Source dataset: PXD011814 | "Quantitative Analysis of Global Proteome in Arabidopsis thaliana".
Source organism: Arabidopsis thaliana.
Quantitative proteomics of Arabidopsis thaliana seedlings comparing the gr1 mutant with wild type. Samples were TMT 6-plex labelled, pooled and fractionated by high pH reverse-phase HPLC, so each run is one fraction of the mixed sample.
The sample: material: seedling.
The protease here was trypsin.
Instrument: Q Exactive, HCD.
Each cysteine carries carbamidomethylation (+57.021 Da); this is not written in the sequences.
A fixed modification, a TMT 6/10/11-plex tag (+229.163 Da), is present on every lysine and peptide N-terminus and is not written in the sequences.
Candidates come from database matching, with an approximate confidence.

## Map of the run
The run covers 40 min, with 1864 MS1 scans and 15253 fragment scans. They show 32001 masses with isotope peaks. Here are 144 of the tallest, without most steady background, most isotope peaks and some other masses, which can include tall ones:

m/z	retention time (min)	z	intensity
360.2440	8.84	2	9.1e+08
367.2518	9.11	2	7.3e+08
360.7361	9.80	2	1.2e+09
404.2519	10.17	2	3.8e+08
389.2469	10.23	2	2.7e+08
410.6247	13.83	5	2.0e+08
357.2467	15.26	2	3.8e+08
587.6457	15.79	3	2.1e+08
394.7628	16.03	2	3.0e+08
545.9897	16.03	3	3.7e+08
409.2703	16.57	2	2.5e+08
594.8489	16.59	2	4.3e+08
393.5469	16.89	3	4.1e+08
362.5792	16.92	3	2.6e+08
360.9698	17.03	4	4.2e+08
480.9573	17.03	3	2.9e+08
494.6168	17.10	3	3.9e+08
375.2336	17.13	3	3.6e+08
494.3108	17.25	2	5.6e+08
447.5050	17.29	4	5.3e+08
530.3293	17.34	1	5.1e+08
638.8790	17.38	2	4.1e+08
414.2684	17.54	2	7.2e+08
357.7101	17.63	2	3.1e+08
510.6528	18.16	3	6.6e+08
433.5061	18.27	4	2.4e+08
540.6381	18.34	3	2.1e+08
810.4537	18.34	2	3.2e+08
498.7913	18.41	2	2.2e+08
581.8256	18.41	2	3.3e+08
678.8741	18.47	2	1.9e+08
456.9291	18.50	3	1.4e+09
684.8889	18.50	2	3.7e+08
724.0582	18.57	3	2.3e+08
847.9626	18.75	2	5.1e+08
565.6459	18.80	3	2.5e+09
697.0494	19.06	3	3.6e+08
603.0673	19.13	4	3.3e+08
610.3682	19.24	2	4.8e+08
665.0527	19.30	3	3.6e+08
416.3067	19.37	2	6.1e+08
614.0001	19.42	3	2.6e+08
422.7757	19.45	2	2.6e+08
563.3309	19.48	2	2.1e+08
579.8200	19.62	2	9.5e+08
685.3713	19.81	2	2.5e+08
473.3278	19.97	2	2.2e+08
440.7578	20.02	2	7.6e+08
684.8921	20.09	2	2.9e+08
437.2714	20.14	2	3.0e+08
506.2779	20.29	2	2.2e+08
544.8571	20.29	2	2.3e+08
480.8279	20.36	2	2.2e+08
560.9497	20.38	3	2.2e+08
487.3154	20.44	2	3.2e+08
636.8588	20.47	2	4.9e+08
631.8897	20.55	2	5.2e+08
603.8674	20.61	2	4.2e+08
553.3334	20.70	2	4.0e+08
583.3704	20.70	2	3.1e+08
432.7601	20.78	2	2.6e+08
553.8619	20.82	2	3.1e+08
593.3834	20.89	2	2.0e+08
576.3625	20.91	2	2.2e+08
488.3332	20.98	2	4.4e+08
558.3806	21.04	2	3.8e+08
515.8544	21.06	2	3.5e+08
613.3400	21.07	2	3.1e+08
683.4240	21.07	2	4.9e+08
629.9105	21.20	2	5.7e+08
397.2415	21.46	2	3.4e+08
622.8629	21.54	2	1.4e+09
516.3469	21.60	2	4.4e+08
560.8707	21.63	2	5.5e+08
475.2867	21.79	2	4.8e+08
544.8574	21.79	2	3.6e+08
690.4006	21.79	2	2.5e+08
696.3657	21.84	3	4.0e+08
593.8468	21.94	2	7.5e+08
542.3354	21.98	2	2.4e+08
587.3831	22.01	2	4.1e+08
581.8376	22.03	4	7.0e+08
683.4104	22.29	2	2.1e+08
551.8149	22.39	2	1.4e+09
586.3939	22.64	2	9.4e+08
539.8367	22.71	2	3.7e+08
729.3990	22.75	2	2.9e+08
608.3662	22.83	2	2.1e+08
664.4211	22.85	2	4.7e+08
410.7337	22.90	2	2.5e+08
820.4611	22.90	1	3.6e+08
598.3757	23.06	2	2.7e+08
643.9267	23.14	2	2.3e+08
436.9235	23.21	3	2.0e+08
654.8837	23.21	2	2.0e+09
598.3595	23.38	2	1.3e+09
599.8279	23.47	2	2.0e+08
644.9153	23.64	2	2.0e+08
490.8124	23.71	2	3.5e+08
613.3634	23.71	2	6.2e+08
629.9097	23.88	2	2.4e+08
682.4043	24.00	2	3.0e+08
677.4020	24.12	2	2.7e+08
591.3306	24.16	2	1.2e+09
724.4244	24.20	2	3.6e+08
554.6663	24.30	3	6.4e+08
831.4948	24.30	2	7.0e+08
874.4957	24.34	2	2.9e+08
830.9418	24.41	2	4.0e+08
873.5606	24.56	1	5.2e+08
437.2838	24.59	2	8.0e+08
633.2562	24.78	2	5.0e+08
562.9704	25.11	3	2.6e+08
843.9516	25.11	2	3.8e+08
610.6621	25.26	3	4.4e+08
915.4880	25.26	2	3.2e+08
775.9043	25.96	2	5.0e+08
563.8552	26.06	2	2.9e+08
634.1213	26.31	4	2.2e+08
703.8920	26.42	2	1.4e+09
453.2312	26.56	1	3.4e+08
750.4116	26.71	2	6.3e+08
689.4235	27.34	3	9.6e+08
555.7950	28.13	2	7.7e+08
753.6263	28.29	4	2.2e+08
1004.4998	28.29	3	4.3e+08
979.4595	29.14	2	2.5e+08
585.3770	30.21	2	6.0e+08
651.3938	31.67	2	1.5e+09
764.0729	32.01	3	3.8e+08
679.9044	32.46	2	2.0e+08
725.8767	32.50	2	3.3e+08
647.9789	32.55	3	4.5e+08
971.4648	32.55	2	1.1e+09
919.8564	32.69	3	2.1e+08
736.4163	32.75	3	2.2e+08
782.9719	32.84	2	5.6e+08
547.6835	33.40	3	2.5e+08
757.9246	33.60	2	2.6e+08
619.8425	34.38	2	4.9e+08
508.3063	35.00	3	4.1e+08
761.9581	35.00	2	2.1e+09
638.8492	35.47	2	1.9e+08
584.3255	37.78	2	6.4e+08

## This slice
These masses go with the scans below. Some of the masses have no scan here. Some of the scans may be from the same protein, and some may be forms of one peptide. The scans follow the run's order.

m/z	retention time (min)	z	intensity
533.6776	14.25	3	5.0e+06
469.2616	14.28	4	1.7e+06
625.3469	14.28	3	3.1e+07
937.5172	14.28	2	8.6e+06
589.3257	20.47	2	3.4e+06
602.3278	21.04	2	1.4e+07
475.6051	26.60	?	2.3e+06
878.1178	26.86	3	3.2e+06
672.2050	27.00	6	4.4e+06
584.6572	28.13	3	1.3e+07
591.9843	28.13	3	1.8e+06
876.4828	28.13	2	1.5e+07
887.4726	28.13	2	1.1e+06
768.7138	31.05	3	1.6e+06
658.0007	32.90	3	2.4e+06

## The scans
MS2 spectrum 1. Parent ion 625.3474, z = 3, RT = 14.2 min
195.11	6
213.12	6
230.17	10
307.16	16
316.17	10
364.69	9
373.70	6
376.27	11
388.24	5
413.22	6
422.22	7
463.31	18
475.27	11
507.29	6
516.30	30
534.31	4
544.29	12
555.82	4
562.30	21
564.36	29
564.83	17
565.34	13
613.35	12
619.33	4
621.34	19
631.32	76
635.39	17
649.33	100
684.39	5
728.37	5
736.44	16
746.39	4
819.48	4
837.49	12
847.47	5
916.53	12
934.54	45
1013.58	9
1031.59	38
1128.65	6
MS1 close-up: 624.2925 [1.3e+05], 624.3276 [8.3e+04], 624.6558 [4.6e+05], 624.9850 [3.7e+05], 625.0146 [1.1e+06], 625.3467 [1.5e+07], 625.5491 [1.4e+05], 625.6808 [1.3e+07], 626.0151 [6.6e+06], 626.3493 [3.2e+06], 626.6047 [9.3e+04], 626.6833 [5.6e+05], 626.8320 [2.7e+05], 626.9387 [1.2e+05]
Ions assigned: {"376.27": "y1 +K", "463.31": "y2 +S", "564.36": "y3 +T", "635.39": "y4 +A", "736.44": "y5 +T", "837.49": "y6 +T", "934.54": "y7 +P", "1031.59": "y8 +P", "516.30": "y8²⁺", "1128.65": "y9 +P", "564.83": "y9²⁺", "613.35": "y10²⁺ +P", "388.24": "b2 +SA", "475.27": "b3 +S", "562.30": "b4 +S", "649.33": "b5 +S", "746.39": "b6 +P", "819.48": "y6-H2O", "916.53": "y7-H2O", "1013.58": "y8-H2O", "507.29": "y8-H2O²⁺", "555.82": "y9-H2O²⁺", "544.29": "b4-H2O", "631.32": "b5-H2O", "728.37": "b6-H2O", "534.31": "a4", "621.34": "a5", "195.11": "PP internal", "230.17": "intact tag"}
Ranked matches: {"SASSSPPPPTTATSK": 0.99}
From: Magnesium-protoporphyrin IX monomethyl ester [oxidative] cyclase, chloroplastic (CRD1, Q9M591)

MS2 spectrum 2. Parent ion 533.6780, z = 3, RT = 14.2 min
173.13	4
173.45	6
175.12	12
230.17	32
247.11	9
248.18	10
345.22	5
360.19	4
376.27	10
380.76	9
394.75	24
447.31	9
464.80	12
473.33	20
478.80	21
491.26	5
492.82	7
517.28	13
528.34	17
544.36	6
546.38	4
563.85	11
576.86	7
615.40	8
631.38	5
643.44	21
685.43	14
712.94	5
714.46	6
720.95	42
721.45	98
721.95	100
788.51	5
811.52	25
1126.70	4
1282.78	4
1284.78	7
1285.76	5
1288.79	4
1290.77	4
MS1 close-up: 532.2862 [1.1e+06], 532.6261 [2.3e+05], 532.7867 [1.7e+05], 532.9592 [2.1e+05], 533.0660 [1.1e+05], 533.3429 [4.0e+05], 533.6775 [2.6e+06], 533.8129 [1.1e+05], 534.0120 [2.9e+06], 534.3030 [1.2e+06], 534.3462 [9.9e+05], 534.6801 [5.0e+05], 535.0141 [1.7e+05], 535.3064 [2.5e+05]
Ions assigned: {"376.27": "y1 +K", "473.33": "y2 +P", "544.36": "y3 +A", "615.40": "y4 +A", "714.46": "y5 +V", "811.52": "y6 +P", "788.51": "b4", "394.75": "b4²⁺", "492.82": "b6²⁺ +PV", "528.34": "b7²⁺ +A", "1126.70": "b8 +A", "563.85": "b8²⁺", "230.17": "intact tag"}
Ranked matches: {"GSGKPVAAPK": 0.99}
From: Glutamate--tRNA ligase, cytoplasmic (At5g26710, O82462)

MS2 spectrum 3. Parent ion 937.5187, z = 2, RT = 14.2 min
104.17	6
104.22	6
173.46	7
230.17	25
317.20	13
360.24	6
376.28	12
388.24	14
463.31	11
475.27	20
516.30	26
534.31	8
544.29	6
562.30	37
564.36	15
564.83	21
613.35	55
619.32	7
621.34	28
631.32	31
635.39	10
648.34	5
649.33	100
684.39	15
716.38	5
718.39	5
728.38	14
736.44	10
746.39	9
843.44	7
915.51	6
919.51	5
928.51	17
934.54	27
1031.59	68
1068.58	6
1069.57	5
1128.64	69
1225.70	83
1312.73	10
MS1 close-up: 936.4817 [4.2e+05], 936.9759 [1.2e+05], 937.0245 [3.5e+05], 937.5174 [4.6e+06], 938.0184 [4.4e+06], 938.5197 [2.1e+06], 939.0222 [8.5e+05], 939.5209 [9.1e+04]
Same neutral mass as scan 1, in a different charge state and at about the same time. The peaks in common include that scan's y4, y5, y7, y8, y8²⁺, y9, y9²⁺ and y10²⁺.
Ions assigned: {"376.28": "y1 +K", "463.31": "y2 +S", "564.36": "y3 +T", "635.39": "y4 +A", "736.44": "y5 +T", "934.54": "y7 +PT", "1031.59": "y8 +P", "516.30": "y8²⁺", "1128.64": "y9 +P", "564.83": "y9²⁺", "1225.70": "y10 +P", "613.35": "y10²⁺", "1312.73": "y11 +S", "317.20": "b1 +S", "388.24": "b2 +A", "475.27": "b3 +S", "562.30": "b4 +S", "649.33": "b5 +S", "746.39": "b6 +P", "843.44": "b7 +P", "544.29": "b4-H2O", "631.32": "b5-H2O", "728.38": "b6-H2O", "360.24": "a2", "534.31": "a4", "621.34": "a5", "718.39": "a6", "928.51": "p-H2O²⁺", "230.17": "intact tag"}
Ranked matches: {"SASSSPPPPTTATSK": 0.99}
From: Magnesium-protoporphyrin IX monomethyl ester [oxidative] cyclase, chloroplastic (CRD1, Q9M591)

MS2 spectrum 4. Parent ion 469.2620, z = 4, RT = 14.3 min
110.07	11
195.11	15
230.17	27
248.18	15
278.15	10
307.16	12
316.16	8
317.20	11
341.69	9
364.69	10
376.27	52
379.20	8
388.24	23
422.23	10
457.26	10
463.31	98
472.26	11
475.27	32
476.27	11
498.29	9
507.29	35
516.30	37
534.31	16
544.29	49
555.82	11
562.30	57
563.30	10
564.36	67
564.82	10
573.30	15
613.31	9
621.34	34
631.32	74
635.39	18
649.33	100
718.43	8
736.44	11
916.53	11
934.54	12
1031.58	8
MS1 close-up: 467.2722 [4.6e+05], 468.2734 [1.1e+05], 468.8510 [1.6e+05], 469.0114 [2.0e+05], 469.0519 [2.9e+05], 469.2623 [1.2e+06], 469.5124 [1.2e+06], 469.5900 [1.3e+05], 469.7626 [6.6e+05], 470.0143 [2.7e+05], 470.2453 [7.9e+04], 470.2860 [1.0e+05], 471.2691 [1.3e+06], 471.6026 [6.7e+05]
Same neutral mass as scan 1, in a different charge state and at about the same time. The peaks in common include that scan's y2, y3, y4, y5, y7, y8, y8²⁺ and y9²⁺.
Ions assigned: {"376.27": "y1 +K", "463.31": "y2 +S", "564.36": "y3 +T", "635.39": "y4 +A", "736.44": "y5 +T", "934.54": "y7 +PT", "1031.58": "y8 +P", "516.30": "y8²⁺", "564.82": "y9²⁺ +P", "317.20": "b1 +S", "388.24": "b2 +A", "475.27": "b3 +S", "562.30": "b4 +S", "649.33": "b5 +S", "718.43": "y5-H2O", "916.53": "y7-H2O", "507.29": "y8-H2O²⁺", "555.82": "y9-H2O²⁺", "457.26": "b3-H2O", "544.29": "b4-H2O", "631.32": "b5-H2O", "534.31": "a4", "621.34": "a5", "195.11": "PP internal", "379.20": "SPPP internal", "230.17": "intact tag"}
Ranked matches: {"SASSSPPPPTTATSK": 0.99}
From: Magnesium-protoporphyrin IX monomethyl ester [oxidative] cyclase, chloroplastic (CRD1, Q9M591)

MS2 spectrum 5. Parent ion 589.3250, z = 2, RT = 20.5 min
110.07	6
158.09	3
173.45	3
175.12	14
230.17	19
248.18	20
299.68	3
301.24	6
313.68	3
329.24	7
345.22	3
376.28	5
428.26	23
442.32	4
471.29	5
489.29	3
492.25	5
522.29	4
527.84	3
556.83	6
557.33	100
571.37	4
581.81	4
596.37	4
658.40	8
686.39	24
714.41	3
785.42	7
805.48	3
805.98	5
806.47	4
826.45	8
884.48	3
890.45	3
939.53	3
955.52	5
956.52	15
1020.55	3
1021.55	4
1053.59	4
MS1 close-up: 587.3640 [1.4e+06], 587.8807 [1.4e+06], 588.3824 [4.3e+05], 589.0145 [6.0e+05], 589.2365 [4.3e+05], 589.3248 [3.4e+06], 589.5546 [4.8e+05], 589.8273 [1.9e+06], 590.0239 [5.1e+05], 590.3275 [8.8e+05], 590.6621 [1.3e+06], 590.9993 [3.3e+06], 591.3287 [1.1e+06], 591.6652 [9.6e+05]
Ions assigned: {"175.12": "y1 +R", "345.22": "y3 +GL", "492.25": "y4 +M[Oxidation]", "329.24": "b1 +V", "442.32": "b2 +L", "571.37": "b3 +E", "686.39": "b4 +D", "890.45": "b6 +M[Oxidation]G", "158.09": "y1-NH3", "428.26": "y4-CH4SO", "785.42": "y7-CH4SO", "826.45": "b6-CH4SO", "301.24": "a1", "658.40": "a4", "557.33": "p-CH4SO²⁺", "230.17": "intact tag"}
Ranked matches: {"VLEDM[Oxidation]GLR": 0.99}
From: Glutamate--tRNA ligase, cytoplasmic (At5g26710, O82462)

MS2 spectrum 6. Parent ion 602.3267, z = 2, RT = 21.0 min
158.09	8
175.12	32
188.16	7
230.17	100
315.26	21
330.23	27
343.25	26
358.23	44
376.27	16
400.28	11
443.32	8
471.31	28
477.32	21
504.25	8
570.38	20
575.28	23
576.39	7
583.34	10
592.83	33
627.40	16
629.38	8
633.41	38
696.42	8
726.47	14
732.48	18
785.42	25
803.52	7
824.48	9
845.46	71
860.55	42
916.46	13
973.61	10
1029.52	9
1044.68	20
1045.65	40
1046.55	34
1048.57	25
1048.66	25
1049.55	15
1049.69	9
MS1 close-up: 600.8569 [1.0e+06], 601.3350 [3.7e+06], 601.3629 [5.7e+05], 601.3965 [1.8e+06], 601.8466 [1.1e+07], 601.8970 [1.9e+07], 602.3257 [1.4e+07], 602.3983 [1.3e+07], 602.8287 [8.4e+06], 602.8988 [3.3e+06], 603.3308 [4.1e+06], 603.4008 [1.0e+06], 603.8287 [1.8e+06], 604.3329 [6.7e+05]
Ions assigned: {"175.12": "y1 +R", "629.38": "y5", "504.25": "b2 +NC", "575.28": "b3 +A", "785.42": "b5 +PI", "916.46": "b6 +M", "158.09": "y1-NH3", "230.17": "intact tag"}
Ranked matches: {"NCAPIMLR": 0.90}
From: L-ascorbate peroxidase 3 (APX3, Q42564) (or a close relative)
Probable second peptide in the scan: IGAVGVTK [z=2] - y1 376.27, b2 400.28, b3 471.31, y2 477.32, b4 570.38, y3 576.39, b5 627.40, y4 633.41, b6 726.47, y5 732.48, y6 803.52

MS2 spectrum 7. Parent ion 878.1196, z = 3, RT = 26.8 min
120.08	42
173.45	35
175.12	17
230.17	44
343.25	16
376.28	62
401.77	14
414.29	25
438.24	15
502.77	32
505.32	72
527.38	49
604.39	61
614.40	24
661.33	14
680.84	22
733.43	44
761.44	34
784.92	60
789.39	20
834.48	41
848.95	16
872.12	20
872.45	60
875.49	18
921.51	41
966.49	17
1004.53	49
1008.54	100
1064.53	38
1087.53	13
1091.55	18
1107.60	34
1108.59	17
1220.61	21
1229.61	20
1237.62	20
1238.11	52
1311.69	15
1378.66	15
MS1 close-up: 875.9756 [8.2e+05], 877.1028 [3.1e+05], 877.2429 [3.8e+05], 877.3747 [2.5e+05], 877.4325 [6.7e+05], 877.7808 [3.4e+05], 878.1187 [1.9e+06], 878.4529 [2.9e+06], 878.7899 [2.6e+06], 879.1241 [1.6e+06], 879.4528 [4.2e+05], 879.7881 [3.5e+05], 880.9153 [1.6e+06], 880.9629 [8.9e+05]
Ions assigned: {"376.28": "y1 +K", "505.32": "y2 +E", "604.39": "y3 +V", "733.43": "y4 +E", "834.48": "y5 +T", "921.51": "y6 +S", "1008.54": "y7 +S", "1107.60": "y8 +V", "1311.69": "y10 +GF", "343.25": "b1 +I", "414.29": "b2 +A", "527.38": "b3 +I", "614.40": "b4 +S", "761.44": "b5 +M[Oxidation]", "875.49": "b6 +N", "1004.53": "b7 +E", "1091.55": "b8 +S", "1220.61": "b9 +E", "1378.66": "b11 +TG", "872.12": "p-H2O³⁺", "872.45": "p-NH3³⁺", "120.08": "F immonium", "230.17": "intact tag"}
Ranked matches: {"IAISM[Oxidation]NESETGFVSSTEVEK": 0.99}
From: UDP-glycosyltransferase 88A1 (UGT88A1, Q9LK73)

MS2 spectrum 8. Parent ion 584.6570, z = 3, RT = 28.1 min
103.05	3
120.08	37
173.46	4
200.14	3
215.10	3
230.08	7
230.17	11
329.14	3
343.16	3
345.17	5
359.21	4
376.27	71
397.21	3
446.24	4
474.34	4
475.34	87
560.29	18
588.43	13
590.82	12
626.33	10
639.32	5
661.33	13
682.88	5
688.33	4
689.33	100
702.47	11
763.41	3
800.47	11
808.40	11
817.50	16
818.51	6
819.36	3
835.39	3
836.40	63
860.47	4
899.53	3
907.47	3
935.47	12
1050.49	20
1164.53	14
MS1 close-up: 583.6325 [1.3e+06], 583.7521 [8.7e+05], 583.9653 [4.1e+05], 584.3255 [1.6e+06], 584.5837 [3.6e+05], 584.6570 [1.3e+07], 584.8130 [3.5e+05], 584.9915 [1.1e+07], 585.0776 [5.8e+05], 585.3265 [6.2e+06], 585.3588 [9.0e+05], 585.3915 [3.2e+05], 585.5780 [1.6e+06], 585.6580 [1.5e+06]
Ions assigned: {"376.27": "y1 +K", "475.34": "y2 +V", "588.43": "y3 +L", "702.47": "y4 +N", "817.50": "y5 +D", "359.21": "b1 +E", "446.24": "b2 +S", "560.29": "b3 +N", "689.33": "b4 +E", "836.40": "b5 +F", "935.47": "b6 +V", "1050.49": "b7 +D", "1164.53": "b8 +N", "800.47": "y5-NH3", "899.53": "y6-NH3", "819.36": "b5-NH3", "661.33": "a4", "808.40": "a5", "907.47": "a6", "215.10": "VD internal", "230.08": "DN internal", "329.14": "VDN internal", "343.16": "DNL internal", "120.08": "F immonium", "230.17": "intact tag"}
Ranked matches: {"ESNEFVDNLVK": 0.99}
From: Glutamate--tRNA ligase, cytoplasmic (At5g26710, O82462)

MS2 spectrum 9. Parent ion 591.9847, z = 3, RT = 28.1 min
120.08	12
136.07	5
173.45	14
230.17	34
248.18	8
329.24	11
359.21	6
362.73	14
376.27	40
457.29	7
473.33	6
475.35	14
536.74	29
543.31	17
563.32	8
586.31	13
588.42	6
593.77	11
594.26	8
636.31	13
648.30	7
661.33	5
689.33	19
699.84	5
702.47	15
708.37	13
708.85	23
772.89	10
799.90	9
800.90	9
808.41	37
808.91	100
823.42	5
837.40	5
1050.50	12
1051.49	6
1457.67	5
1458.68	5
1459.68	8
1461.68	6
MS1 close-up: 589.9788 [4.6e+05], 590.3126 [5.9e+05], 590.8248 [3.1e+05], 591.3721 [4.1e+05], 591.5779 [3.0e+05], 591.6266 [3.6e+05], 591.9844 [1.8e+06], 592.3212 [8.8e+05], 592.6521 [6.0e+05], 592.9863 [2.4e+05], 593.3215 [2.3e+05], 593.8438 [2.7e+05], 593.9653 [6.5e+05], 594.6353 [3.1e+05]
Compared with scan 8, the neutral mass is about 21.98 Da heavier. Shared peaks include that scan's b1, b4, y1, y2, y3 and y4.
Ions assigned: {"376.27": "y1 +K", "475.35": "y2 +V", "588.42": "y3 +L", "702.47": "y4 +N", "543.31": "y7²⁺ +FVD[Cation:Na]", "708.37": "y10²⁺ +SNE", "359.21": "b1 +E", "689.33": "b4 +SNE", "661.33": "a4", "586.31": "p-NH3³⁺", "120.08": "F immonium", "230.17": "intact tag"}
Ranked matches: {"ESNEFVDNLVK with a sodium ion in place of a proton (+21.982 Da); the site is not settled": 0.90}
From: Glutamate--tRNA ligase, cytoplasmic (At5g26710, O82462)

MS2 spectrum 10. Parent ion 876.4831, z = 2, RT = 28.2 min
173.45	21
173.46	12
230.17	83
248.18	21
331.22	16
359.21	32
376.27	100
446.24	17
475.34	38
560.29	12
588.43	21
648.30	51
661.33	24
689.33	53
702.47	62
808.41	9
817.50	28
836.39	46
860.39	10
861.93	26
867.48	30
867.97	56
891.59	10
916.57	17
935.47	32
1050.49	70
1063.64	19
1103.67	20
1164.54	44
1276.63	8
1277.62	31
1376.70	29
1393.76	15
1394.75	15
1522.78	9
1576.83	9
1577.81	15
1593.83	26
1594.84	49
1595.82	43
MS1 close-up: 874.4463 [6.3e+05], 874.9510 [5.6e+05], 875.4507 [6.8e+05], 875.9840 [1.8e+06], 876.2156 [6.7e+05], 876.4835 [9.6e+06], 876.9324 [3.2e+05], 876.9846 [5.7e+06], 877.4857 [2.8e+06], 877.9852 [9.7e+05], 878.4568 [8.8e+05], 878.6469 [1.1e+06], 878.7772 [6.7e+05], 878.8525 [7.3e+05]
Same neutral mass as scan 8, at another charge and at about the same time. Recurring here: that scan's b6, b7, b8, y1, y2, y3, y4 and y5.
Ions assigned: {"376.27": "y1 +K", "475.34": "y2 +V", "588.43": "y3 +L", "702.47": "y4 +N", "817.50": "y5 +D", "916.57": "y6 +V", "1063.64": "y7 +F", "1393.76": "y10 +SNE", "359.21": "b1 +E", "446.24": "b2 +S", "560.29": "b3 +N", "689.33": "b4 +E", "836.39": "b5 +F", "935.47": "b6 +V", "1050.49": "b7 +D", "1164.54": "b8 +N", "1277.62": "b9 +L", "1376.70": "b10 +V", "331.22": "a1", "661.33": "a4", "808.41": "a5", "867.48": "p-H2O²⁺", "867.97": "p-NH3²⁺", "230.17": "intact tag"}
Ranked matches: {"ESNEFVDNLVK": 0.99}
From: Glutamate--tRNA ligase, cytoplasmic (At5g26710, O82462)

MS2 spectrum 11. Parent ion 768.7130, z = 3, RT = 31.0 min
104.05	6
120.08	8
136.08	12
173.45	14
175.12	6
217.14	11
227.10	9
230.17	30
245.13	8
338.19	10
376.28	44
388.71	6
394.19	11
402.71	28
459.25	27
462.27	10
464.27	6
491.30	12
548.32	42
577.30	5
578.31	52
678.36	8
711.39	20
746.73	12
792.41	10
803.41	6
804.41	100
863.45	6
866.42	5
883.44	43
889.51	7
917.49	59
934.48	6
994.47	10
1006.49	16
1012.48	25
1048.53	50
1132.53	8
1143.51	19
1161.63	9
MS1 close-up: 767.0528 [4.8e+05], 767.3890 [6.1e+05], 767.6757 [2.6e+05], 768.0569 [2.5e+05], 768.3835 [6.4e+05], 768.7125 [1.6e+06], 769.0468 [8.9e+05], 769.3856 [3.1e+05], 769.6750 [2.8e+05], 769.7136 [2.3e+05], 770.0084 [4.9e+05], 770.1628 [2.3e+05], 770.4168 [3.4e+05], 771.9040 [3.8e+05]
Ions assigned: {"376.28": "y1 +K", "491.30": "y2 +D", "548.32": "y3 +G", "711.39": "y4 +Y", "883.44": "y6 +N[Deamidated]G", "1012.48": "y7 +E", "1143.51": "y8 +M", "464.27": "b2 +YA", "578.31": "b3 +N", "804.41": "b5 +PE", "917.49": "b6 +I", "1048.53": "b7 +M", "1161.63": "b8 +I", "994.47": "y7-H2O", "217.14": "IM-CO internal", "227.10": "PE internal", "245.13": "IM internal", "104.05": "M immonium", "136.08": "Y immonium", "230.17": "intact tag"}
Ranked matches: {"YANPEIMIMEN[Deamidated]GYGDK": 0.90}
From: Beta-glucosidase 21 (BGLU21, Q9C525) (or a close relative)

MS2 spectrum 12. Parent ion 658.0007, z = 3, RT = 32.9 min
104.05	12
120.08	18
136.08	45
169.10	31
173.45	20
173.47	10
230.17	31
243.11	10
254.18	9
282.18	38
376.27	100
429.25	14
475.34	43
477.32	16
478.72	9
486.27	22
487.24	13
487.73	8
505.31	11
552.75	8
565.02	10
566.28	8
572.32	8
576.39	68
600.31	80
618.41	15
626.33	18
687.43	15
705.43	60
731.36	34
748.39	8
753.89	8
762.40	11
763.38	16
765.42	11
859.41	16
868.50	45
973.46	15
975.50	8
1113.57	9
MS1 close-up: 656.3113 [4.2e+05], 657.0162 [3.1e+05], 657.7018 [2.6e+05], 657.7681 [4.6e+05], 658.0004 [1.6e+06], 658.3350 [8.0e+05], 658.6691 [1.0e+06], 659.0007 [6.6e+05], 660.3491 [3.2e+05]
Ions assigned: no assignments
Ranked matches: unassigned

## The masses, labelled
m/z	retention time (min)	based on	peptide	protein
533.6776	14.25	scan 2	GSGKPVAAPK	At5g26710
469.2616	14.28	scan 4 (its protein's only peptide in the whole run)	SASSSPPPPTTATSK	CRD1 (rests on one peptide)
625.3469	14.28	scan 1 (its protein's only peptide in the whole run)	SASSSPPPPTTATSK	CRD1 (rests on one peptide)
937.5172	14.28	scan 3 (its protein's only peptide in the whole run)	SASSSPPPPTTATSK	CRD1 (rests on one peptide)
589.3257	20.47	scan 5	VLEDM[Oxidation]GLR	At5g26710
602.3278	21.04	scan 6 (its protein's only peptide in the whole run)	NCAPIMLR	APX3 (or a close relative) (rests on one peptide)
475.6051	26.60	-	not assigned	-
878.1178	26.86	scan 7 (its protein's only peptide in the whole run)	IAISM[Oxidation]NESETGFVSSTEVEK	UGT88A1 (rests on one peptide)
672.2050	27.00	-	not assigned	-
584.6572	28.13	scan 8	ESNEFVDNLVK	At5g26710
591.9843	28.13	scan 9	ESNEFVDNLVK with a sodium ion in place of a proton (+21.982 Da); the site is not settled	At5g26710
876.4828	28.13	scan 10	ESNEFVDNLVK	At5g26710
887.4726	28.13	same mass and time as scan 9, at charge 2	ESNEFVDNLVK plus a sodium ion in place of a proton (+21.982 Da), site not determined	At5g26710
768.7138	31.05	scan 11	YANPEIMIMEN[Deamidated]GYGDK	BGLU21 (or a close relative)
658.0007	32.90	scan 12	not assigned	-

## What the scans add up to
- Scans 2, 5, 8, 9 and 10: 3 peptides of Glutamate--tRNA ligase, cytoplasmic (At5g26710, O82462). These scans cover residues 175-184, 260-270 and 425-432 of its 719 residues.